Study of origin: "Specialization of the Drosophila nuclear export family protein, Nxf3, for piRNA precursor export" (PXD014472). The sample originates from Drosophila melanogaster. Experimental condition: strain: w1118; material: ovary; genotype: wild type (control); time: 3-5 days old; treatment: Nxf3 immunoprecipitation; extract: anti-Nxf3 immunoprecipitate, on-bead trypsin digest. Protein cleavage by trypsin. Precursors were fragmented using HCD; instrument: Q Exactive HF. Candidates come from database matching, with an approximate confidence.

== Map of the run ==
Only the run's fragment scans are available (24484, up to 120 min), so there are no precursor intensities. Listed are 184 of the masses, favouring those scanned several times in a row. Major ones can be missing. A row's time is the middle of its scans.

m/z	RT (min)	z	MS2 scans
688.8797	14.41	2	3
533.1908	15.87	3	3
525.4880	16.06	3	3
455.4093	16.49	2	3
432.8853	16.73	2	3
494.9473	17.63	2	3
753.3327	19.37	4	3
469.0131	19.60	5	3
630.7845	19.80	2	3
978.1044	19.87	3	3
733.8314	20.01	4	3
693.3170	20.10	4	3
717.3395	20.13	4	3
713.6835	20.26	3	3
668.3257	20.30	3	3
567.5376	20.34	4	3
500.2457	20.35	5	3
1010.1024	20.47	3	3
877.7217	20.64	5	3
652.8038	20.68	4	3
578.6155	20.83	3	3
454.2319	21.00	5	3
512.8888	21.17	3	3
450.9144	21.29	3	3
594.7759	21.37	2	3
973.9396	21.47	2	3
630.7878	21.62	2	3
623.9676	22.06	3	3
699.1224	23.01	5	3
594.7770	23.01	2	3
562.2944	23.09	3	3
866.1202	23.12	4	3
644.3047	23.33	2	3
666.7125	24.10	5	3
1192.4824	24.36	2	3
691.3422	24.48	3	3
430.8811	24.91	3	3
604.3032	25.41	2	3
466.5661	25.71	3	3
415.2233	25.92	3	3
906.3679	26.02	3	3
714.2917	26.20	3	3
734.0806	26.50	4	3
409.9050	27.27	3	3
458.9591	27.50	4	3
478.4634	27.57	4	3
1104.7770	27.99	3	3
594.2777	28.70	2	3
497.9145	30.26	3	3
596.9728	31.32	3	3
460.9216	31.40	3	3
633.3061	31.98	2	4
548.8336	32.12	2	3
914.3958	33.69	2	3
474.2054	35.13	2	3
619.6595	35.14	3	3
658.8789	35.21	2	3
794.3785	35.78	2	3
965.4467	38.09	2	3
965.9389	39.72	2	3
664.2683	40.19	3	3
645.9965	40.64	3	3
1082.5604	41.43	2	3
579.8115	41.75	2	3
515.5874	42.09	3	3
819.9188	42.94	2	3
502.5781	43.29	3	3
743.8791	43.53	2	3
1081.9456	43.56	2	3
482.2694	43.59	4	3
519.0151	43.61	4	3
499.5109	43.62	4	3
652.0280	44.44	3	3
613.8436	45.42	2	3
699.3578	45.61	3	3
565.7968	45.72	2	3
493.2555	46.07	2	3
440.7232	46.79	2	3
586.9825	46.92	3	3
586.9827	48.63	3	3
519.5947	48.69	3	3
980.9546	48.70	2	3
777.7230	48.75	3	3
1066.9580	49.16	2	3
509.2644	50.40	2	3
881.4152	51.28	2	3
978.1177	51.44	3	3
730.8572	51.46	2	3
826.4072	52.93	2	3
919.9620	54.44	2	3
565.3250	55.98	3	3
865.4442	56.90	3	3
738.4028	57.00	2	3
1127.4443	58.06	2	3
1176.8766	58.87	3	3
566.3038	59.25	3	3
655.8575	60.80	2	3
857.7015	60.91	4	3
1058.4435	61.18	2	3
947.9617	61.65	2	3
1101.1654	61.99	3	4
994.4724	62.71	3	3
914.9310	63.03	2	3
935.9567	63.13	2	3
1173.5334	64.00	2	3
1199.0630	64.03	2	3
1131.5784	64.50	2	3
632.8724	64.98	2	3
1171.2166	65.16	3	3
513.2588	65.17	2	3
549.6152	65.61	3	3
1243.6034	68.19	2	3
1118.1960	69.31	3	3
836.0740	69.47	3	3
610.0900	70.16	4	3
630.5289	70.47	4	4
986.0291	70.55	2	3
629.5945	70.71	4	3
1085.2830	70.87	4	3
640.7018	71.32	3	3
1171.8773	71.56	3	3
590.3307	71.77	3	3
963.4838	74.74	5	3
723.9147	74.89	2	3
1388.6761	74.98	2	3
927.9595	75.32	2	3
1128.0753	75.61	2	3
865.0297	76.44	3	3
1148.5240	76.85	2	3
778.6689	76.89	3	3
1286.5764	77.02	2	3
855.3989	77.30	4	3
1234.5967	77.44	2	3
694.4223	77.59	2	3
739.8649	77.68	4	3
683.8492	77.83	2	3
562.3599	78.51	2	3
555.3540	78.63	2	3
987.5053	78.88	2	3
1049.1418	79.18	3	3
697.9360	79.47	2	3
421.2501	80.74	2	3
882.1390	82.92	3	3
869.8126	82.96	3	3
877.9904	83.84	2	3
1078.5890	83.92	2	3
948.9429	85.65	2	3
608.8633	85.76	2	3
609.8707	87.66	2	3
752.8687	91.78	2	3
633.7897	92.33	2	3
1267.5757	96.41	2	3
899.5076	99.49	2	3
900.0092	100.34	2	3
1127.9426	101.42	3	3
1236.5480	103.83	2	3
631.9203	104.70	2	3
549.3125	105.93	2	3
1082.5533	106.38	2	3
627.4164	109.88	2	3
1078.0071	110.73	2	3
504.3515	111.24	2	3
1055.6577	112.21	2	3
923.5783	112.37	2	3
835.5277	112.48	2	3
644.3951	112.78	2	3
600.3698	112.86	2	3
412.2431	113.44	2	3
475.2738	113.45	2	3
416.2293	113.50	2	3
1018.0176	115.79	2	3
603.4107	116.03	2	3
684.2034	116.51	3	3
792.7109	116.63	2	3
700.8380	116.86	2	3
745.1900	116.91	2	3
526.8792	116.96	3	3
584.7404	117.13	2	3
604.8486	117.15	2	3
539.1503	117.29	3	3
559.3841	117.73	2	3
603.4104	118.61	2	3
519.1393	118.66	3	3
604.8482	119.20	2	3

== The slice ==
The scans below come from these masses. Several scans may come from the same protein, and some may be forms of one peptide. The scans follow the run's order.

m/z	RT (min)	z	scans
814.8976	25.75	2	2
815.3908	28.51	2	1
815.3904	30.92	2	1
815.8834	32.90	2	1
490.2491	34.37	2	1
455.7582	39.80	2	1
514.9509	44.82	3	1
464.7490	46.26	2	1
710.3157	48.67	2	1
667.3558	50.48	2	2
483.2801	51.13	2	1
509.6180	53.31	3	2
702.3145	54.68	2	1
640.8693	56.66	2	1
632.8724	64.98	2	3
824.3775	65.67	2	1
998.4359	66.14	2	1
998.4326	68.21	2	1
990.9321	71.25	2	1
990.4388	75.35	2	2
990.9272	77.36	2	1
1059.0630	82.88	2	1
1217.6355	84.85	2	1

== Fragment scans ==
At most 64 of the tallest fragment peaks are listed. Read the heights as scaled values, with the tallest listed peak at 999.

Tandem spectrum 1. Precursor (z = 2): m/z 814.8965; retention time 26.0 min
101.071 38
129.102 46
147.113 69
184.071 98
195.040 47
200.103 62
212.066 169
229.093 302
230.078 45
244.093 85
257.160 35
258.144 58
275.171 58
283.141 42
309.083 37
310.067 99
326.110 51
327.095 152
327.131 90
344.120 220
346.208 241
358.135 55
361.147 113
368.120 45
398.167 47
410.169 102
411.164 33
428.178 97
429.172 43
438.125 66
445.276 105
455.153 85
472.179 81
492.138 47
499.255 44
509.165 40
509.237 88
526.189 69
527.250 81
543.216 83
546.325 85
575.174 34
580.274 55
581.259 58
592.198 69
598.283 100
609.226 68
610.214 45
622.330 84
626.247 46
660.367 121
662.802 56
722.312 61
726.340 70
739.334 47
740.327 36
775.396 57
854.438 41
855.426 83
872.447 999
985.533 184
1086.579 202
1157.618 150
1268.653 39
Annotated peaks: y1 +K 147.11, y2 +Q 275.17, y3 +A 346.21, y4 +V 445.28, y5 +T 546.33, y6 +N 660.37, y7 +D 775.40, y8 +P 872.45, y9 +L 985.53, y10 +T 1086.58, y11 +A 1157.62, b2 +NN 229.09, b3 +D 344.12, b4 +Q 472.18, b5 +A 543.22, y1-H2O 129.10, y2-H2O 257.16, y2-NH3 258.14, y8-H2O 854.44, y8-NH3 855.43, y12-NH3 1268.65, b2-NH3 212.07, b3-H2O 326.11, b3-NH3 327.10, b4-NH3 455.15, b5-NH3 526.19, b6-H2O 626.25, b7-H2O 739.33, b7-NH3 740.33, internal-QA 200.10, internal-ND 230.08, internal-DQ 244.09, internal-PDN 327.13, internal-NDQ 358.14, internal-PDNT 428.18, internal-NDQA 429.17, internal-PDNTV 527.25, internal-PDNTVA 598.28, immonium Q 101.07
Peptide candidates:
* NNDQATLPDNTVAQK (0.99)
Protein: Myosin heavy chain, non-muscle (zip, Q99323)

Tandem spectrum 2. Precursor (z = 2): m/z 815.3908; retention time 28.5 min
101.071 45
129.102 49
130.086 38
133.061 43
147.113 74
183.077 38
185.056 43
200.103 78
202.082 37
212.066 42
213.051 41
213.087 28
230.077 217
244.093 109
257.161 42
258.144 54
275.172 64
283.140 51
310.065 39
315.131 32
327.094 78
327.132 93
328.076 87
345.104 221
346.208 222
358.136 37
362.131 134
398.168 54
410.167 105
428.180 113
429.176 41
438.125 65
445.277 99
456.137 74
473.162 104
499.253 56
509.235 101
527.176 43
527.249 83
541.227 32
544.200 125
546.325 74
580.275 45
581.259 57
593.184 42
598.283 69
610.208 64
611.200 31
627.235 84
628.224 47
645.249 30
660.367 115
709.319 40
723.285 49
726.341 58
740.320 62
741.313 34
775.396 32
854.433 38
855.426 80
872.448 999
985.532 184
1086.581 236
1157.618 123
Against scan 1, the neutral mass is about 0.99 Da heavier. Shared peaks include scan 1's y4, y5, y6, y7, y8, y9, y10 and y11. Moved by the same mass: scan 1's b2 to 230.08, b3 to 345.10, b4 to 473.16, b5 to 544.20.
Annotated peaks: y1 +K 147.11, y2 +Q 275.17, y3 +A 346.21, y4 +V 445.28, y5 +T 546.33, y6 +N 660.37, y7 +D 775.40, y8 +P 872.45, y9 +L 985.53, y10 +T 1086.58, y11 +A 1157.62, b2 +NN[Deamidated] 230.08, b3 +D 345.10, b4 +Q 473.16, b5 +A 544.20, b6 +T 645.25, y1-H2O 129.10, y1-NH3 130.09, y2-H2O 257.16, y2-NH3 258.14, y8-H2O 854.43, y8-NH3 855.43, b2-H2O 212.07, b2-NH3 213.05, b3-H2O 327.09, b3-NH3 328.08, b4-NH3 456.14, b5-NH3 527.18, b6-H2O 627.24, b6-NH3 628.22, b7-H2O 740.32, a2 202.08, internal-QA 200.10, internal-PD 213.09, internal-DQ 244.09, internal-DQA 315.13, internal-PDN 327.13, internal-PDNT 428.18, internal-PDNTV 527.25, internal-PDNTVA 598.28, immonium Q 101.07
Peptide candidates:
* NN[Deamidated]DQATLPDNTVAQK (0.90)
* N[Deamidated]NDQATLPDNTVAQK (0.10)
Same sequence; the site is what is uncertain.
Protein: Myosin heavy chain, non-muscle (zip, Q99323)

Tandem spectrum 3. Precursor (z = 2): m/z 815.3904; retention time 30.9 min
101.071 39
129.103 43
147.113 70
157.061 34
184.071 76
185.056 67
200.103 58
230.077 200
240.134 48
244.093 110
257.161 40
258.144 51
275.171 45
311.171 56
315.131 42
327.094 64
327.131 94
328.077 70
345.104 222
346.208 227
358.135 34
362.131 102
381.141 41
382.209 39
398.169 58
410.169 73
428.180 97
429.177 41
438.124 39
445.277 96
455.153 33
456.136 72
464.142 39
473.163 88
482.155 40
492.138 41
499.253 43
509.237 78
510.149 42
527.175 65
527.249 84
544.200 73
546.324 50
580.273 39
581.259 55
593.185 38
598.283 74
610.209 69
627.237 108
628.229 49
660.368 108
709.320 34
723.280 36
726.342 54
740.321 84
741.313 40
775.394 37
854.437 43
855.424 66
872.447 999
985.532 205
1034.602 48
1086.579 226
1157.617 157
The same precursor as scan 2, but 2 min later. The peaks in common include that scan's y4, y5, y6, y7, y8, y9, y10 and y11.
Annotated peaks: y1 +K 147.11, y2 +Q 275.17, y3 +A 346.21, y4 +V 445.28, y5 +T 546.32, y6 +N 660.37, y7 +D 775.39, y8 +P 872.45, y9 +L 985.53, y10 +T 1086.58, y11 +A 1157.62, b2 +NN[Deamidated] 230.08, b3 +D 345.10, b4 +Q 473.16, b5 +A 544.20, y1-H2O 129.10, y2-H2O 257.16, y2-NH3 258.14, y8-H2O 854.44, y8-NH3 855.42, b3-H2O 327.09, b3-NH3 328.08, b4-H2O 455.15, b4-NH3 456.14, b5-NH3 527.18, b6-H2O 627.24, b7-H2O 740.32, internal-QA 200.10, internal-DQ 244.09, internal-DQA 315.13, internal-PDN 327.13, internal-PDNT 428.18, internal-PDNTV 527.25, internal-PDNTVA 598.28, immonium Q 101.07
Peptide candidates:
* NN[Deamidated]DQATLPDNTVAQK (0.85)
* N[Deamidated]NDQATLPDNTVAQK (0.15)
Same sequence; the site is what is uncertain.
Protein: Myosin heavy chain, non-muscle (zip, Q99323)

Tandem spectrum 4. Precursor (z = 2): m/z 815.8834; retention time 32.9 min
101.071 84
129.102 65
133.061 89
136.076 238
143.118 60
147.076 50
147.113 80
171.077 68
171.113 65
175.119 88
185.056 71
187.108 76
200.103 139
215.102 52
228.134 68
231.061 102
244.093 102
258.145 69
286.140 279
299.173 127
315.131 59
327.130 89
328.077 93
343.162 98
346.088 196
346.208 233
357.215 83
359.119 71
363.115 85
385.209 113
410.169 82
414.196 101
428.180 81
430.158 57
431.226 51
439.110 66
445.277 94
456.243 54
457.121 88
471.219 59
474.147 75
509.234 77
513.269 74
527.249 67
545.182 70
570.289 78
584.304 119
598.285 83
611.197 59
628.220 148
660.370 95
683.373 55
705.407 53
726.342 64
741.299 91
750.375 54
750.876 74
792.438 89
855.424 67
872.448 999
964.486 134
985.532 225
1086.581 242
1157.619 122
Against scan 2, the neutral mass is about 0.99 Da heavier. Recurring here: scan 2's y1, y3, y4, y6, y8, y9, y10 and y11. Shifted by that mass: scan 2's b2 to 231.06, b3 to 346.09, b4 to 474.15, b5 to 545.18.
Annotated peaks: y1 +K 147.11, y3 +AQ 346.21, y4 +V 445.28, y6 +NT 660.37, y8 +PD 872.45, y9 +L 985.53, y10 +T 1086.58, y11 +A 1157.62, b2 +N[Deamidated]N[Deamidated] 231.06, b3 +D 346.09, b4 +Q 474.15, b5 +A 545.18, y1-H2O 129.10, y2-NH3 258.15, y8-NH3 855.42, b3-H2O 328.08, b4-NH3 457.12, b6-H2O 628.22, b7-H2O 741.30, internal-VA-CO 143.12, internal-VA 171.11, internal-QA 200.10, internal-DQ 244.09, internal-VAQ 299.17, internal-DQA 315.13, internal-PDN 327.13, internal-N[Deamidated]DQ 359.12, internal-PDNT 428.18, internal-N[Deamidated]DQA 430.16, internal-PDNTV 527.25, internal-PDNTVA 598.29, immonium Q 101.07
Peptide candidates:
* N[Deamidated]N[Deamidated]DQATLPDNTVAQK (0.99)
Protein: Myosin heavy chain, non-muscle (zip, Q99323)

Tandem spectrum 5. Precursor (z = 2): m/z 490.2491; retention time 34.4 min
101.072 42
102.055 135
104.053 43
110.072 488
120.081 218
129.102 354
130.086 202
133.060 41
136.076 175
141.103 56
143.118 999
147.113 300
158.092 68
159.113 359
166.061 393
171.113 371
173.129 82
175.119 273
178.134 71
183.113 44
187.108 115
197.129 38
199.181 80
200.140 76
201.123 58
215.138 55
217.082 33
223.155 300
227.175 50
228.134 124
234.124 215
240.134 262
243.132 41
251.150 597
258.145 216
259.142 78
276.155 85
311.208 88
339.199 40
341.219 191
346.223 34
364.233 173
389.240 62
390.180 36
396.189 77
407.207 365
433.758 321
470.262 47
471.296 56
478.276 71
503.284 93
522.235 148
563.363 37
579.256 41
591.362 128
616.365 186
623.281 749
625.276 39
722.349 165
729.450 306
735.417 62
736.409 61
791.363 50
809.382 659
Annotated peaks: y1 +R 175.12, y3 +MT 407.21, y4 +D 522.24, y5 +T 623.28, y6 +V 722.35, y7 +S 809.38, b2 +GL 171.11, b3 +S 258.15, y1-NH3 158.09, y2-NH3 259.14, y3-NH3 390.18, y7-H2O 2+ 396.19, b3-H2O 240.13, b4-H2O 339.20, a2 143.12, internal-SV-CO 159.11, internal-LS-CO 173.13, internal-LS-H2O 183.11, internal-SV 187.11, internal-LS 201.12, internal-TD 217.08, immonium M 104.05
Peptide candidates:
* GLSVTDMTR (0.99)
Protein: Myosin heavy chain, non-muscle (zip, Q99323)

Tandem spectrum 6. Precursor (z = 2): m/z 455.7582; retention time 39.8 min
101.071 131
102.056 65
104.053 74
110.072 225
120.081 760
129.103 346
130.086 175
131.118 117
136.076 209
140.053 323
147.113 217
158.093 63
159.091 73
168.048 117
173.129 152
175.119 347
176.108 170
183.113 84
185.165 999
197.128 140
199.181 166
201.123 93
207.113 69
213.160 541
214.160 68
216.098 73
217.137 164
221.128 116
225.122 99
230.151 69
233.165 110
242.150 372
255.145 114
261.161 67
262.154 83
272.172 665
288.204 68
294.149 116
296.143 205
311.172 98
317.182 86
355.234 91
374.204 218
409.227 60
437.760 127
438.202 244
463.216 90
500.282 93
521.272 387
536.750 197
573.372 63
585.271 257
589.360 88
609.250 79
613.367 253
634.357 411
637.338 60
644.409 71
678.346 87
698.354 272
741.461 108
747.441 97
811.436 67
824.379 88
Annotated peaks: y1 +K 147.11, y2 +M[Oxidation] 294.15, y4 +GS 438.20, y5 +F 585.27, y6 +L 698.35, y7 +L 811.44, b2 +VL 213.16, y1-H2O 129.10, y1-NH3 130.09, y2-CH4SO 230.15, y3-CH4SO 317.18, y4-CH4SO 374.20, y5-CH4SO 521.27, y6-CH4SO 634.36, y7-CH4SO 747.44, a2 185.17, immonium M 104.05, immonium F 120.08
Peptide candidates:
* VLLFGSM[Oxidation]K (0.99)
Protein: Myosin heavy chain, non-muscle (zip, Q99323)

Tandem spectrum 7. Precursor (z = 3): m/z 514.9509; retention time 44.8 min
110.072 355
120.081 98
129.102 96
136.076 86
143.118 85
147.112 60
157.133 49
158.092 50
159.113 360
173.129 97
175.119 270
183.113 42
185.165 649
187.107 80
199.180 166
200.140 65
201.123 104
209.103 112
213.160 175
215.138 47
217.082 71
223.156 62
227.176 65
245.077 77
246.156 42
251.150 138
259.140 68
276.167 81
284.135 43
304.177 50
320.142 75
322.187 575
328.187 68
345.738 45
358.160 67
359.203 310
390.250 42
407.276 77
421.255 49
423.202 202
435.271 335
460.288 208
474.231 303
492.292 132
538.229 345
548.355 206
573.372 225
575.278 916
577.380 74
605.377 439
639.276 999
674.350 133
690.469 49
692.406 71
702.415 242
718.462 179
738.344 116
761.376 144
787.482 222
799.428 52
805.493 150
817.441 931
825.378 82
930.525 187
Annotated peaks: y1 +R 175.12, y2 +T 276.17, y3 +M[Oxidation] 423.20, y4 +D 538.23, y5 +T 639.28, y5 2+ 320.14, y6 +V 738.34, y7 +S 825.38, b3 +IAH 322.19, b4 +L 435.27, b5 +L 548.36, b6 +G 605.38, b7 +L 718.46, b8 +S 805.49, y1-NH3 158.09, y2-NH3 259.14, y3-CH4SO 359.20, y4-CH4SO 474.23, y5-CH4SO 575.28, y6-CH4SO 674.35, y7-CH4SO 761.38, b3-H2O 304.18, b8-H2O 787.48, a2 157.13, a4 407.28, a6 577.38, a7 690.47, internal-SV-CO 159.11, internal-LS-CO 173.13, internal-LS-H2O 183.11, internal-SV 187.11, internal-LL-CO 199.18, internal-LS 201.12, internal-AH 209.10, internal-TD 217.08, internal-HL-CO 223.16, internal-LL 227.18, internal-HL 251.15, internal-HLLG 421.26, immonium H 110.07
Peptide candidates:
* IAHLLGLSVTDM[Oxidation]TR (0.99)
Protein: Myosin heavy chain, non-muscle (zip, Q99323)
Looks chimeric with: VLDELTLAR (2+, m/z 515.30): b2 213.16, y2 246.16, b3 328.19, y4 460.29, y5 573.37, y6 702.42, y7 817.44, y8 930.53

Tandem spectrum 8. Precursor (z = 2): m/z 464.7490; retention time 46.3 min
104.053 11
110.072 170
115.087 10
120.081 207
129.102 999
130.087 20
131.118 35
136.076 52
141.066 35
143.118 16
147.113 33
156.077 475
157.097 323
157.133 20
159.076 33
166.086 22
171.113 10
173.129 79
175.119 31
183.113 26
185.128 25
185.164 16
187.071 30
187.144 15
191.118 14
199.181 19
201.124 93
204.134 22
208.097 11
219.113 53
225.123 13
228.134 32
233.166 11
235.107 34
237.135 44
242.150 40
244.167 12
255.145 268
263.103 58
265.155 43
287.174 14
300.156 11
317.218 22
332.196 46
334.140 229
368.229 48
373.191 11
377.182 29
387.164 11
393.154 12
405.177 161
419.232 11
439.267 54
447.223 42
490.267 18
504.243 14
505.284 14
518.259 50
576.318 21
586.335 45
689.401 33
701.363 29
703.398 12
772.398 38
Annotated peaks: y1 +H 156.08, y2 +V 255.15, y3 +I 368.23, y4 +A 439.27, y5 +F 586.34, y6 +D 701.36, y7 +A 772.40, b2 +GV 157.10, b3 +A 228.13, y2-H2O 237.14, a2 129.10, internal-VA-CO 143.12, internal-AI-CO 157.13, internal-AD-CO 159.08, internal-VA 171.11, internal-AI 185.13, internal-AD 187.07, internal-FA-CO 191.12, internal-FA 219.11, internal-DF-CO 235.11, internal-DF 263.10, internal-FAI 332.20, internal-ADF 334.14, internal-ADFA 405.18, internal-DFAI 447.22, immonium H 110.07, immonium F 120.08
Peptide candidates:
* GVADFAIVH (0.99)
Protein: Myosin heavy chain, non-muscle (zip, Q99323)

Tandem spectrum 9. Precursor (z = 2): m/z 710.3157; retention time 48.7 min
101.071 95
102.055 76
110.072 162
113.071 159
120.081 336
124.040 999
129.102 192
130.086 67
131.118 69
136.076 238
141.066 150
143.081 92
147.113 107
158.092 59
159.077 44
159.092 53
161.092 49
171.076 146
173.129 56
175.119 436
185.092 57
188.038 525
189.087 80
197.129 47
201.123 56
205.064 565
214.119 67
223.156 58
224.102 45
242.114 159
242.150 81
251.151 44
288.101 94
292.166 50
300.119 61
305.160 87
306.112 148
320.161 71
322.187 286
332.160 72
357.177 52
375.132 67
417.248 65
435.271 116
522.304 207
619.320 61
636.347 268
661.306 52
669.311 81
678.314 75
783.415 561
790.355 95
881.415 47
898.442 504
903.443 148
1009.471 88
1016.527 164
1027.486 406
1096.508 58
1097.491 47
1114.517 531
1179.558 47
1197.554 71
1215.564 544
Annotated peaks: y1 +R 175.12, y2 +F 322.19, y3 +I 435.27, y4 +S 522.30, y5 +N 636.35, y6 +F 783.42, y7 +D 898.44, y8 +E 1027.49, y9 +S 1114.52, y10 +T 1215.56, b2 +GM[Oxidation] 205.06, b3 +T 306.11, y1-NH3 158.09, y2-NH3 305.16, y5-NH3 619.32, y7-NH3 881.42, y8-H2O 1009.47, y9-H2O 1096.51, y9-NH3 1097.49, y10-H2O 1197.55, b2-CH4SO 141.07, b3-CH4SO 242.11, b3-H2O 288.10, b4-H2O 375.13, precursor-CH4SO 2+ 678.31, internal-TS-CO 161.09, internal-TS-H2O 171.08, internal-SI-CO 173.13, internal-TS 189.09, internal-SI 201.12, immonium E 102.06, immonium F 120.08
Peptide candidates:
* GM[Oxidation]TSEDFNSIFR (0.99)
Protein: Myosin heavy chain, non-muscle (zip, Q99323)

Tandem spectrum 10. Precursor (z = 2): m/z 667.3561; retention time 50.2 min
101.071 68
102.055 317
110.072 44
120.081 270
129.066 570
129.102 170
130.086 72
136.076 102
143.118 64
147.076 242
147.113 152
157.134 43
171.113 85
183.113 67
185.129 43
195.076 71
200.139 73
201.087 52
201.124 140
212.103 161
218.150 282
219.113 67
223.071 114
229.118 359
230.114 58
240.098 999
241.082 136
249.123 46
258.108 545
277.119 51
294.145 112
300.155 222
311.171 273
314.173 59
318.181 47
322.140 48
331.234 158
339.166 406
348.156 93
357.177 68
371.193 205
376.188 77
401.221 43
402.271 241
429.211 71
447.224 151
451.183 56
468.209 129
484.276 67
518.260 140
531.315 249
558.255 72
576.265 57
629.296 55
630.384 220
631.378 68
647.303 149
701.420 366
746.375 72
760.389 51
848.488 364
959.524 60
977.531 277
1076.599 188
Annotated peaks: y1 +K 147.11, y2 +A 218.15, y3 +I 331.23, y4 +A 402.27, y5 +E 531.32, y6 +V 630.38, y7 +A 701.42, y8 +F 848.49, y9 +E 977.53, y10 +V 1076.60, b2 +EQ 258.11, b3 +V 357.18, y1-H2O 129.10, y1-NH3 130.09, y2-H2O 200.14, y2-NH3 201.12, y9-H2O 959.52, b2-H2O 240.10, b2-NH3 241.08, b3-H2O 339.17, b4-H2O 468.21, a1 102.06, a2 230.11, internal-AV-CO 143.12, internal-AI-CO 157.13, internal-AV 171.11, internal-AI 185.13, internal-EA 201.09, internal-FA 219.11, internal-VE 229.12, internal-EF-CO 249.12, internal-EF 277.12, internal-AVE 300.16, internal-EAI 314.17, internal-FAV 318.18, internal-EFA 348.16, internal-AVEA 371.19, internal-VEF 376.19, internal-VEFA 447.22, immonium Q 101.07, immonium F 120.08
Peptide candidates:
* EQVEFAVEAIAK (0.99)
Protein: Myosin heavy chain, non-muscle (zip, Q99323)

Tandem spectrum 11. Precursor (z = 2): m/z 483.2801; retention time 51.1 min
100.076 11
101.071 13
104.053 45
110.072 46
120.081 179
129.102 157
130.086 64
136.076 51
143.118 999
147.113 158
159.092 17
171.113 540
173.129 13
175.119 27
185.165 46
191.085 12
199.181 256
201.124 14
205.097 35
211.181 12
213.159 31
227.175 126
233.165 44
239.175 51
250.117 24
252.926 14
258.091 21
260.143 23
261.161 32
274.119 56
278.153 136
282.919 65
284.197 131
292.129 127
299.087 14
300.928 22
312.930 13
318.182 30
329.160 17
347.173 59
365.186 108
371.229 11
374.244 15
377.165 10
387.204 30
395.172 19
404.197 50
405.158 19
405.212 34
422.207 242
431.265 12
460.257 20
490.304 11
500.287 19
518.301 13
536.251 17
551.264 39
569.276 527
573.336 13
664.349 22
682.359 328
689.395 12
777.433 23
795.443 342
Annotated peaks: y1 +K 147.11, y2 +M 278.15, y3 +S 365.19, y4 +G 422.21, y5 +F 569.28, y6 +L 682.36, y7 +L 795.44, b2 +AV 171.11, b3 +L 284.20, y1-H2O 129.10, y1-NH3 130.09, y2-H2O 260.14, y3-H2O 347.17, y4-H2O 404.20, y5-H2O 551.26, y6-H2O 664.35, y7-H2O 777.43, a2 143.12, internal-VL-CO 185.17, internal-LL-CO 199.18, internal-FG 205.10, internal-VL 213.16, internal-LL 227.18, internal-LF-CO 233.17, internal-LF 261.16, internal-FGS-H2O 274.12, internal-FGS 292.13, internal-LFG 318.18, internal-LLF 374.24, internal-LFGS 405.21, internal-LLFG 431.27, immonium M 104.05, immonium F 120.08
Peptide candidates:
* AVLLFGSMK (0.99)
Protein: Myosin heavy chain, non-muscle (zip, Q99323)

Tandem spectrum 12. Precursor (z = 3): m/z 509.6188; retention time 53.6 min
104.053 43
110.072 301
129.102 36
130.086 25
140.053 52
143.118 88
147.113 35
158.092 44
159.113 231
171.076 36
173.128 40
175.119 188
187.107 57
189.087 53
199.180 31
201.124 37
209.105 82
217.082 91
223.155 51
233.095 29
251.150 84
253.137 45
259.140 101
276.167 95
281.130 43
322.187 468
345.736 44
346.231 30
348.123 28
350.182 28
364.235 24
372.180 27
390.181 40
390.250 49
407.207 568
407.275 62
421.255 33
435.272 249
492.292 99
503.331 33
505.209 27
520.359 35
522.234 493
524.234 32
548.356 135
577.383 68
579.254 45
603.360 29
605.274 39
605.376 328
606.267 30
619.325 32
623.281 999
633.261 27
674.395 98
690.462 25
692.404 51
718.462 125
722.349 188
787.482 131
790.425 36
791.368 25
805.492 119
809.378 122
Against scan 7, this peptide measures about 16.00 Da lighter. Shared peaks include that scan's b3, b4, b5, b6, b7, b8, y1 and y2. Moved by the same mass: that scan's y3 to 407.21, y4 to 522.23, y5 to 623.28, y6 to 722.35, y7 to 809.38.
Annotated peaks: y1 +R 175.12, y2 +T 276.17, y3 +M 407.21, y4 +D 522.23, y5 +T 623.28, y6 +V 722.35, y7 +S 809.38, b3 +IAH 322.19, b4 +L 435.27, b5 +L 548.36, b6 +G 605.38, b7 +L 718.46, b8 +S 805.49, y1-NH3 158.09, y2-NH3 259.14, y3-NH3 390.18, y4-NH3 505.21, y5-H2O 605.27, y7-H2O 791.37, b8-H2O 787.48, a4 407.28, a5 520.36, a6 577.38, a7 690.46, internal-SV-CO 159.11, internal-LS-CO 173.13, internal-SV 187.11, internal-TD-CO 189.09, internal-LS 201.12, internal-AH 209.11, internal-TD 217.08, internal-HL-CO 223.16, internal-MT 233.10, internal-HL 251.15, internal-TDM 348.12, internal-HLL 364.24, internal-HLLG 421.26, immonium M 104.05, immonium H 110.07
Peptide candidates:
* IAHLLGLSVTDMTR (0.99)
Protein: Myosin heavy chain, non-muscle (zip, Q99323)

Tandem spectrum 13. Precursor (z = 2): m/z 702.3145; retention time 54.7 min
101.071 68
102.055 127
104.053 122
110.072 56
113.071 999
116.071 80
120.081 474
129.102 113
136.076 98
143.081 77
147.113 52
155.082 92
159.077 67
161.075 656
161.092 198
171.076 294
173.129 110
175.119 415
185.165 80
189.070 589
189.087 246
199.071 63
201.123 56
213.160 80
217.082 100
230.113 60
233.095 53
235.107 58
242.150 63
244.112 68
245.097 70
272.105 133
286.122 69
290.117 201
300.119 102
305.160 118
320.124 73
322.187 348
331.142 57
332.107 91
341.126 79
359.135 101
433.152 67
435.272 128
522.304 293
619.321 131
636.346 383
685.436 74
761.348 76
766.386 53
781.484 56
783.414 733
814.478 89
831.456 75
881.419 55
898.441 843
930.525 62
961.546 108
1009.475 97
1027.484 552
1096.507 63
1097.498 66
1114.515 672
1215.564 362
Compared with scan 9, this peptide measures about 16.00 Da lighter. Shared peaks include scan 9's y3, y4, y5, y6, y7, y8, y9 and y10. Moved by the same mass: that scan's b3 to 290.12.
Annotated peaks: y1 +R 175.12, y2 +F 322.19, y3 +I 435.27, y4 +S 522.30, y5 +N 636.35, y6 +F 783.41, y7 +D 898.44, y8 +E 1027.48, y9 +S 1114.52, y10 +T 1215.56, b2 +GM 189.07, b3 +T 290.12, y2-NH3 305.16, y5-NH3 619.32, y6-NH3 766.39, y7-NH3 881.42, y8-H2O 1009.48, y9-H2O 1096.51, y9-NH3 1097.50, b3-H2O 272.11, b4-H2O 359.14, a2 161.08, internal-TS-CO 161.09, internal-TS-H2O 171.08, internal-SI-CO 173.13, internal-TS 189.09, internal-SE-H2O 199.07, internal-SI 201.12, internal-SE 217.08, internal-MT 233.10, internal-SED 332.11, immonium E 102.06, immonium M 104.05, immonium F 120.08
Peptide candidates:
* GMTSEDFNSIFR (0.99)
Protein: Myosin heavy chain, non-muscle (zip, Q99323)

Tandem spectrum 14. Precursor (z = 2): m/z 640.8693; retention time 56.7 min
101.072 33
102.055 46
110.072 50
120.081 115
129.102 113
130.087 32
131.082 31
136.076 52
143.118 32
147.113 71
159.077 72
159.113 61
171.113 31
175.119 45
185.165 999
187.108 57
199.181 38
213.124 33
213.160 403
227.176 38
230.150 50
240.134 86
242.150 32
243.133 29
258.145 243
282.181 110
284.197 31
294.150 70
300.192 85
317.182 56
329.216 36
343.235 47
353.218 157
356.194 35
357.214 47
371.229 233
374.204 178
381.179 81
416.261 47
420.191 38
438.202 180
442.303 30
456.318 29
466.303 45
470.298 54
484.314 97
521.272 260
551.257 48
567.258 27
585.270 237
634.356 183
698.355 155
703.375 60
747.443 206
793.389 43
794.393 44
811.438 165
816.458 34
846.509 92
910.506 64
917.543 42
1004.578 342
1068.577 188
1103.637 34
Compared with scan 6, the neutral mass is about 370.22 Da heavier. Recurring here: that scan's y1, y2, y4, y5, y6 and y7.
Annotated peaks: y1 +K 147.11, y2 +M[Oxidation] 294.15, y3 +S 381.18, y4 +G 438.20, y5 +F 585.27, y6 +L 698.36, y7 +L 811.44, y8 +V 910.51, y10 +SA 1068.58, b2 +IV 213.16, b3 +S 300.19, b4 +A 371.23, b5 +V 470.30, y1-H2O 129.10, y1-NH3 130.09, y2-CH4SO 230.15, y3-CH4SO 317.18, y4-CH4SO 374.20, y4-H2O 420.19, y5-CH4SO 521.27, y5-H2O 567.26, y6-CH4SO 634.36, y7-CH4SO 747.44, y8-CH4SO 846.51, y9-CH4SO 917.54, y10-CH4SO 1004.58, b3-H2O 282.18, b4-H2O 353.22, a2 185.17, a4 343.24, a5 442.30, internal-SA-CO 131.08, internal-AV-CO 143.12, internal-SA 159.08, internal-VS-CO 159.11, internal-AV 171.11, internal-VS 187.11, internal-LL-CO 199.18, internal-LL 227.18, internal-VSA-H2O 240.13, internal-VSA 258.15, internal-AVL 284.20, internal-VSAV 357.21, immonium F 120.08
Peptide candidates:
* IVSAVLLFGSM[Oxidation]K (0.99)
Protein: Myosin heavy chain, non-muscle (zip, Q99323)

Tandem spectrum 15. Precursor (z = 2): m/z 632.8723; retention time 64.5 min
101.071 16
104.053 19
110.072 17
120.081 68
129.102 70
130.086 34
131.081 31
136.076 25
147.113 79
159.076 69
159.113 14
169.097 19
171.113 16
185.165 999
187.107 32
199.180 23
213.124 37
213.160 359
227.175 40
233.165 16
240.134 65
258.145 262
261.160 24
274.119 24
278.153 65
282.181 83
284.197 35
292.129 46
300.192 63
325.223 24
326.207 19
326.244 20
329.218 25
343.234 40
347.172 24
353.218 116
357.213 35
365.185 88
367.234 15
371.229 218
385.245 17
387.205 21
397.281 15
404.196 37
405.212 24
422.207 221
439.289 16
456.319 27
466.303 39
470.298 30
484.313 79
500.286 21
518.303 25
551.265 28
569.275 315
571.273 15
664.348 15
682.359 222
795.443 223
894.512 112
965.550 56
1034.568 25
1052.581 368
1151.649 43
Relative to scan 14, this peptide measures about 15.99 Da lighter. Shared peaks include that scan's b2, b3, b4, b5 and y1. Shifted by that mass: that scan's y2 to 278.15, y3 to 365.19, y4 to 422.21, y5 to 569.28, y6 to 682.36.
Annotated peaks: y1 +K 147.11, y2 +M 278.15, y3 +S 365.19, y4 +G 422.21, y5 +F 569.28, y6 +L 682.36, y7 +L 795.44, y8 +V 894.51, y9 +A 965.55, y10 +S 1052.58, y11 +V 1151.65, b2 +IV 213.16, b3 +S 300.19, b4 +A 371.23, b5 +V 470.30, y1-H2O 129.10, y1-NH3 130.09, y3-H2O 347.17, y4-H2O 404.20, y5-H2O 551.27, y6-H2O 664.35, y10-H2O 1034.57, b3-H2O 282.18, b4-H2O 353.22, a2 185.17, a4 343.23, internal-SA-CO 131.08, internal-SA 159.08, internal-VS-CO 159.11, internal-VS-H2O 169.10, internal-AV 171.11, internal-VS 187.11, internal-LL-CO 199.18, internal-LL 227.18, internal-LF-CO 233.17, internal-VSA-H2O 240.13, internal-VSA 258.15, internal-LF 261.16, internal-FGS-H2O 274.12, internal-AVL 284.20, internal-FGS 292.13, internal-VLL 326.24, internal-VSAV 357.21, internal-AVLL 397.28, internal-LFGS 405.21, immonium M 104.05, immonium F 120.08
Peptide candidates:
* IVSAVLLFGSMK (0.99)
Protein: Myosin heavy chain, non-muscle (zip, Q99323)

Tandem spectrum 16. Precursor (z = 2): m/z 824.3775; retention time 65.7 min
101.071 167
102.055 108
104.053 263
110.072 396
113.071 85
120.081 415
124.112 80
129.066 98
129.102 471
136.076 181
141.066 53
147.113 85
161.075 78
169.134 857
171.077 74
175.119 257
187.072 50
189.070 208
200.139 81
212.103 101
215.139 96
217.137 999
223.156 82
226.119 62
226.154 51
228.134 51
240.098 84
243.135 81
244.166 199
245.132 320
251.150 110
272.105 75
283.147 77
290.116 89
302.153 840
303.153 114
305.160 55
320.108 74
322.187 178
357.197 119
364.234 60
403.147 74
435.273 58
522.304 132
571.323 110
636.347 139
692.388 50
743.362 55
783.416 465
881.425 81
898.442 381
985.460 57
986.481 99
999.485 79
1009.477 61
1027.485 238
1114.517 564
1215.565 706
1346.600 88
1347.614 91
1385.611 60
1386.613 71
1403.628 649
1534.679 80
Relative to scan 13, this peptide measures about 244.13 Da heavier. Recurring here: that scan's y3, y4, y5, y6, y7, y8, y9 and y10.
Annotated peaks: y1 +R 175.12, y2 +F 322.19, y3 +I 435.27, y4 +S 522.30, y5 +N 636.35, y6 +F 783.42, y7 +D 898.44, y8 +E 1027.49, y9 +S 1114.52, y10 +T 1215.57, y11 +M 1346.60, y12 +G 1403.63, y13 +M 1534.68, b2 +IM 245.13, b3 +G 302.15, y2-NH3 305.16, y8-H2O 1009.48, y12-H2O 1385.61, y12-NH3 1386.61, a2 217.14, internal-MG-CO 161.08, internal-MG 189.07, internal-GMT-H2O 272.11, internal-GMT 290.12, internal-MGM 320.11, immonium E 102.06, immonium M 104.05, immonium F 120.08, y11 iso1 1347.61
Peptide candidates:
* IMGMTSEDFNSIFR (0.99)
Protein: Myosin heavy chain, non-muscle (zip, Q99323)

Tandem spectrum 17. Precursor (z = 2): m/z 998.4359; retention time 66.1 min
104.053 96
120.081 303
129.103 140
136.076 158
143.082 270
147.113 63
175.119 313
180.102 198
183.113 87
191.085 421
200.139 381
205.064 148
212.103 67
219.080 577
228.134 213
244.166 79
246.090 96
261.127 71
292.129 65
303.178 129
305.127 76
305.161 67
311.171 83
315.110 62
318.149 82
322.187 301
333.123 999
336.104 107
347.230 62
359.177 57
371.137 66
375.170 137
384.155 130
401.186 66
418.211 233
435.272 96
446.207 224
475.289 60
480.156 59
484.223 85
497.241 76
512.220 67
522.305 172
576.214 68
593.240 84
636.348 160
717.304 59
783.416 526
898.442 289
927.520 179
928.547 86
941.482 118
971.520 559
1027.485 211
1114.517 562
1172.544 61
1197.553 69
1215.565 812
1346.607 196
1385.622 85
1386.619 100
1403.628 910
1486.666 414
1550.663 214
Compared with scan 9, this peptide measures about 576.24 Da heavier. Recurring here: that scan's y3, y4, y5, y6, y7, y8, y9 and y10.
Annotated peaks: y1 +R 175.12, y2 +F 322.19, y3 +I 435.27, y4 +S 522.31, y5 +N 636.35, y6 +F 783.42, y7 +D 898.44, y8 +E 1027.49, y9 +S 1114.52, y10 +T 1215.57, y11 +M 1346.61, y12 +G 1403.63, y13 +M[Oxidation] 1550.66, b2 +SM 219.08, b3 +N 333.12, b4 +I 446.21, b5 +M[Oxidation] 593.24, y2-NH3 305.16, y10-H2O 1197.55, y12-H2O 1385.62, y13-CH4SO 1486.67, b3-H2O 315.11, b5-NH3 576.21, b7-CH4SO 717.30, a2 191.09, a3 305.13, a4 418.21, internal-NI-CO 200.14, internal-M[Oxidation]G 205.06, internal-NI 228.13, internal-MN 246.09, internal-IM[Oxidation] 261.13, internal-IM[Oxidation]G 318.15, internal-M[Oxidation]GM 336.10, internal-MNI 359.18, internal-NIM[Oxidation] 375.17, immonium M 104.05, immonium F 120.08, y12-H2O iso1 1386.62
Peptide candidates:
* SMNIM[Oxidation]GMTSEDFNSIFR (0.99)
Protein: Myosin heavy chain, non-muscle (zip, Q99323)

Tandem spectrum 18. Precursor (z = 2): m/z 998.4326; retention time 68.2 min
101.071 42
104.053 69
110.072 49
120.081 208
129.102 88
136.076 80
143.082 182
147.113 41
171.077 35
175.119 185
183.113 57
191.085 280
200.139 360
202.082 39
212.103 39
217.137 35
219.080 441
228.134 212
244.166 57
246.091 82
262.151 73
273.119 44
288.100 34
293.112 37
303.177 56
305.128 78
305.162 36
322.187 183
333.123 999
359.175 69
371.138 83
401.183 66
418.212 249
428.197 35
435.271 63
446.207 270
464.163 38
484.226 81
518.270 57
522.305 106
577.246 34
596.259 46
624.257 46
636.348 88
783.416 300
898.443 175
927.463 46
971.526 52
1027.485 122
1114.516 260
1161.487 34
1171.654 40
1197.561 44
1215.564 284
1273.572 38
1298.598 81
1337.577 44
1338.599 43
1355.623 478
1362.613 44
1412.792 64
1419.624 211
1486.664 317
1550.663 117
Same precursor as scan 17, but 2 min later. A modification may sit on another residue here, which would move the fragments between the two sites. Shared peaks include scan 17's y4, y5, y6, y7, y8, y9, y10 and y13.
Annotated peaks: y1 +R 175.12, y2 +F 322.19, y3 +I 435.27, y4 +S 522.31, y5 +N 636.35, y6 +F 783.42, y7 +D 898.44, y8 +E 1027.49, y9 +S 1114.52, y10 +T 1215.56, y12 +GM[Oxidation] 1419.62, y13 +M 1550.66, b2 +SM 219.08, b3 +N 333.12, b4 +I 446.21, b5 +M 577.25, y2-NH3 305.16, y10-H2O 1197.56, y11-CH4SO 1298.60, y12-CH4SO 1355.62, y13-CH4SO 1486.66, b4-H2O 428.20, a2 191.09, a3 305.13, a4 418.21, internal-NI-CO 200.14, internal-NS 202.08, internal-NI 228.13, internal-MN 246.09, internal-MNI 359.18, immonium M 104.05, immonium F 120.08
Peptide candidates:
* SMNIMGM[Oxidation]TSEDFNSIFR (0.99)
Protein: Myosin heavy chain, non-muscle (zip, Q99323)

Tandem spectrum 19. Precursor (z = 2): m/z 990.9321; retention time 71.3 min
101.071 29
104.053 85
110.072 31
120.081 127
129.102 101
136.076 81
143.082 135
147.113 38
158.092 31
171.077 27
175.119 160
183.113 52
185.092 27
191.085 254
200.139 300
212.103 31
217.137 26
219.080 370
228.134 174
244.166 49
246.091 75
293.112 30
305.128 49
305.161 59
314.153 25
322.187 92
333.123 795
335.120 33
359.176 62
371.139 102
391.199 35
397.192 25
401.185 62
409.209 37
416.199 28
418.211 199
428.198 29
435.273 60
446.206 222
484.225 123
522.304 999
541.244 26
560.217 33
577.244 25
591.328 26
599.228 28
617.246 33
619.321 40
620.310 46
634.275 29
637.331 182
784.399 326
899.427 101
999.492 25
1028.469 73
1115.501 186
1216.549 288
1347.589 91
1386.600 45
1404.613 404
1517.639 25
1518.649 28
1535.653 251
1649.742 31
Relative to scan 18, this peptide measures about 15.00 Da lighter. Recurring here: that scan's b2, b3, b4, b5, y1, y2, y3 and y4. Shifted by that mass: scan 18's y12 to 1404.61, y13 to 1535.65.
Annotated peaks: y1 +R 175.12, y2 +F 322.19, y3 +I 435.27, y4 +S 522.30, y5 +N[Deamidated] 637.33, y6 +F 784.40, y7 +D 899.43, y8 +E 1028.47, y9 +S 1115.50, y10 +T 1216.55, y11 +M 1347.59, y12 +G 1404.61, y13 +M 1535.65, b2 +SM 219.08, b3 +N 333.12, b4 +I 446.21, b5 +M 577.24, b6 +G 634.28, y1-NH3 158.09, y2-NH3 305.16, y5-H2O 619.32, y5-NH3 620.31, y12-H2O 1386.60, y13-H2O 1517.64, b4-H2O 428.20, b5-NH3 560.22, b6-NH3 617.25, a2 191.09, a3 305.13, a4 418.21, internal-NI-CO 200.14, internal-NI 228.13, internal-MN 246.09, internal-MNI 359.18, internal-NIMG 416.20, immonium M 104.05, immonium F 120.08, y13-H2O iso1 1518.65
Peptide candidates:
* SMNIMGMTSEDFN[Deamidated]SIFR (0.99)
Protein: Myosin heavy chain, non-muscle (zip, Q99323)

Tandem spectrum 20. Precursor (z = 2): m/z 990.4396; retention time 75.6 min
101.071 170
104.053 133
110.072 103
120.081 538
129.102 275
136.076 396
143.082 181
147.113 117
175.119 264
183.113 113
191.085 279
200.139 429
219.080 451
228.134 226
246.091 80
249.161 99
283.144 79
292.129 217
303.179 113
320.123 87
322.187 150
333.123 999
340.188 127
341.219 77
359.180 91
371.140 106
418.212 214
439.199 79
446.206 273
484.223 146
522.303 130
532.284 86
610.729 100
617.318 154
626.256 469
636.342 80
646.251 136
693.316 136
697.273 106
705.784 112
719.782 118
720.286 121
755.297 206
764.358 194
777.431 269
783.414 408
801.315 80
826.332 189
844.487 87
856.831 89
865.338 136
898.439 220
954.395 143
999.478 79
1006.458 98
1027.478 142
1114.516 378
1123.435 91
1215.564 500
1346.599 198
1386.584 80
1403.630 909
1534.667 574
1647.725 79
Relative to scan 19, the neutral mass is about 0.98 Da lighter. Recurring here: that scan's b2, b3, b4, y1, y2 and y4. Moved by the same mass: that scan's y5 to 636.34, y6 to 783.41, y7 to 898.44, y8 to 1027.48, y9 to 1114.52.
Annotated peaks: y1 +R 175.12, y2 +F 322.19, y4 +SI 522.30, y5 +N 636.34, y6 +F 783.41, y7 +D 898.44, y8 +E 1027.48, y9 +S 1114.52, y10 +T 1215.56, y11 +M 1346.60, y12 +G 1403.63, y13 +M 1534.67, b2 +SM 219.08, b3 +N 333.12, b4 +I 446.21, y12-H2O 2+ 693.32, a2 191.09, a4 418.21, internal-NI-CO 200.14, internal-NI 228.13, internal-MN 246.09, immonium M 104.05, immonium F 120.08
Peptide candidates:
* SMNIMGMTSEDFNSIFR (0.99)
Protein: Myosin heavy chain, non-muscle (zip, Q99323)

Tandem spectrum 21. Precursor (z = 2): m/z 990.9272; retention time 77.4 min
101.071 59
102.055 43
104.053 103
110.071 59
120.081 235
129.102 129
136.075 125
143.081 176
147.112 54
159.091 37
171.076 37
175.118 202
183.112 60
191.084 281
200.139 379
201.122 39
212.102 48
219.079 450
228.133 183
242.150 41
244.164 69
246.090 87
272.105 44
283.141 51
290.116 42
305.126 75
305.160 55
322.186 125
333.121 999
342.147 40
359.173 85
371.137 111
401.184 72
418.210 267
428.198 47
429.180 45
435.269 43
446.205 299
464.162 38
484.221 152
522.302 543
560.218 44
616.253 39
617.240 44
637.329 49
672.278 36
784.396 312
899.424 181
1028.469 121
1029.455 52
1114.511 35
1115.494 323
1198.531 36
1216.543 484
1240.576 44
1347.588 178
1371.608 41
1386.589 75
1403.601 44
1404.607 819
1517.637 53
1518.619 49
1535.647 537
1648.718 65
The same precursor as scan 19, but 6 min later. The peaks in common include that scan's y6, y7, y8, y9, y10, y11, y12 and y13.
Annotated peaks: y1 +R 175.12, y2 +F 322.19, y3 +I 435.27, y4 +S 522.30, y5 +N[Deamidated] 637.33, y6 +F 784.40, y7 +D 899.42, y8 +E 1028.47, y9 +S 1115.49, y10 +T 1216.54, y11 +M 1347.59, y12 +G 1404.61, y13 +M 1535.65, y14 +I 1648.72, b2 +SM 219.08, b3 +N 333.12, b4 +I 446.21, y2-NH3 305.16, y10-H2O 1198.53, y12-H2O 1386.59, y13-H2O 1517.64, y13-NH3 1518.62, b4-H2O 428.20, b4-NH3 429.18, b5-NH3 560.22, b6-H2O 616.25, b6-NH3 617.24, a2 191.08, a3 305.13, a4 418.21, internal-SI-H2O 183.11, internal-NI-CO 200.14, internal-SI 201.12, internal-NI 228.13, internal-MN 246.09, internal-GMT-H2O 272.11, internal-GMT 290.12, internal-MNI 359.17, immonium E 102.06, immonium M 104.05, immonium F 120.08
Peptide candidates:
* SMNIMGMTSEDFN[Deamidated]SIFR (0.99)
Protein: Myosin heavy chain, non-muscle (zip, Q99323)

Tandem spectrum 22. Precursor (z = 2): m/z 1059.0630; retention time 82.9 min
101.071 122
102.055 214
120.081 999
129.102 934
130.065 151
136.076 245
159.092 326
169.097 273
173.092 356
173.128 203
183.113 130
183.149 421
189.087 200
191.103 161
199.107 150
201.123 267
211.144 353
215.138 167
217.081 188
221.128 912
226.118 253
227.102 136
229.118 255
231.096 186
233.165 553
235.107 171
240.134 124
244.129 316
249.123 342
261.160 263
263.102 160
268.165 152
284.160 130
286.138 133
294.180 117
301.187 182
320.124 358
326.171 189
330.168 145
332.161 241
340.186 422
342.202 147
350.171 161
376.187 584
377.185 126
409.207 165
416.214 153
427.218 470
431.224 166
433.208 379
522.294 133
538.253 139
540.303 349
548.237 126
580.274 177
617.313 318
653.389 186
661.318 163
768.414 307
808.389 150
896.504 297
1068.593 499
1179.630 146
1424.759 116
Annotated peaks: y2 +PG 173.09, y3 +K 301.19, y4 +D 416.21, y10 1068.59, y13 +DLQ 1424.76, b2 +FI 261.16, b3 +D 376.19, b5 +FG 580.27, b7 +LD 808.39, y3-NH3 284.16, y11-NH3 1179.63, a2 233.17, internal-GLD 286.14, internal-DFG 320.12, internal-TID 330.17, internal-LDL 342.20, internal-PTID 427.22, internal-IDFG 433.21, internal-PTIDL 540.30, internal-PTIDLI 653.39, immonium Q 101.07, immonium F 120.08
Peptide candidates:
* FIDFGLDLQPTIDLIDKPG (0.99)
Protein: Myosin heavy chain, non-muscle (zip, Q99323)

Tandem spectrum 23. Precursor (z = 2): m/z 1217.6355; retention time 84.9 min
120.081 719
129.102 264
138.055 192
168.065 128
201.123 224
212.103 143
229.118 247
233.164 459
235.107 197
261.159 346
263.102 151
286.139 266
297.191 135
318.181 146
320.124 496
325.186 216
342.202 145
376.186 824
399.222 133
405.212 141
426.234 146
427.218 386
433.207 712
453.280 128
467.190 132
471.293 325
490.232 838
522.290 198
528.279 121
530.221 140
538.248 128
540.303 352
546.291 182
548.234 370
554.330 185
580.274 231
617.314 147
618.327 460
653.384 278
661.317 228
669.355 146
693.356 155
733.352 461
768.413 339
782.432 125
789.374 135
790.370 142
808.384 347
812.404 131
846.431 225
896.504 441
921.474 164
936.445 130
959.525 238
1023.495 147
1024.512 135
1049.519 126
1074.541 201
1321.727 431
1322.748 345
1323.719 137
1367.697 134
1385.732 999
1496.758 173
Against scan 22, the neutral mass is about 317.14 Da heavier. Recurring here: scan 22's b2, b3, b5 and b7. Shifted by that mass: that scan's y2 to 490.23 (y5 here), y3 to 618.33 (y6 here), y4 to 733.35 (y7 here), y10 to 1385.73 (y13 here).
Annotated peaks: y5 490.23, y6 +K 618.33, y7 +D 733.35, y8 +I 846.43, y9 +L 959.53, y10 +D 1074.54, y13 +PTI 1385.73, b2 +FI 261.16, b3 +D 376.19, b5 +FG 580.27, b6 +L 693.36, b7 +D 808.38, b8 +L 921.47, b9 +Q 1049.52, y13-H2O 1367.70, y14-NH3 1496.76, b7-H2O 790.37, a2 233.16, internal-ID-CO 201.12, internal-ID 229.12, internal-DF-CO 235.11, internal-DF 263.10, internal-GLD 286.14, internal-FGL 318.18, internal-DFG 320.12, internal-LDL 342.20, internal-GLDL 399.22, internal-PTID 427.22, internal-IDFG 433.21, internal-PTIDL 540.30, internal-PTIDLI 653.38, immonium F 120.08
Peptide candidates:
* FIDFGLDLQPTIDLIDKP[Oxidation]GGIM (0.95)
Protein: Myosin heavy chain, non-muscle (zip, Q99323)

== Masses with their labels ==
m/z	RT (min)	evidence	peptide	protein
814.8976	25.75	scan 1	NNDQATLPDNTVAQK	zip
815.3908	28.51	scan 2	NN[Deamidated]DQATLPDNTVAQK (site uncertain)	zip
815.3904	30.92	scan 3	NN[Deamidated]DQATLPDNTVAQK (site uncertain)	zip
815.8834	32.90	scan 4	N[Deamidated]N[Deamidated]DQATLPDNTVAQK	zip
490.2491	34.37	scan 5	GLSVTDMTR	zip
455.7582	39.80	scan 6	VLLFGSM[Oxidation]K	zip
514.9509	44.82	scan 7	IAHLLGLSVTDM[Oxidation]TR	zip
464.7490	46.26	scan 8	GVADFAIVH	zip
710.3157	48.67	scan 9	GM[Oxidation]TSEDFNSIFR	zip
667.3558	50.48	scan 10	EQVEFAVEAIAK	zip
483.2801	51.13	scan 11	AVLLFGSMK	zip
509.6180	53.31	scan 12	IAHLLGLSVTDMTR	zip
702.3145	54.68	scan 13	GMTSEDFNSIFR	zip
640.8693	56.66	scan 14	IVSAVLLFGSM[Oxidation]K	zip
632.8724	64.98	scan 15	IVSAVLLFGSMK	zip
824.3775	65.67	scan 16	IMGMTSEDFNSIFR	zip
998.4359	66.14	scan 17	SMNIM[Oxidation]GMTSEDFNSIFR	zip
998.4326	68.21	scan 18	SMNIMGM[Oxidation]TSEDFNSIFR	zip
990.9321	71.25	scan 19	SMNIMGMTSEDFN[Deamidated]SIFR	zip
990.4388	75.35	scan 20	SMNIMGMTSEDFNSIFR	zip
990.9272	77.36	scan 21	SMNIMGMTSEDFN[Deamidated]SIFR	zip
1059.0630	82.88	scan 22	FIDFGLDLQPTIDLIDKPG	zip
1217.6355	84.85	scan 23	FIDFGLDLQPTIDLIDKP[Oxidation]GGIM	zip

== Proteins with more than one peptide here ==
- Scans 1, 2, 3, 4, 5, 6, 7, 8, 9, 10, 11, 12, 13, 14, 15, 16, 17, 18, 19, 20, 21, 22 and 23: 13 peptides of Myosin heavy chain, non-muscle (zip, Q99323). These scans cover residues 424-452, 458-486, 507-518, 600-621 and 659-667 of its 2057 residues.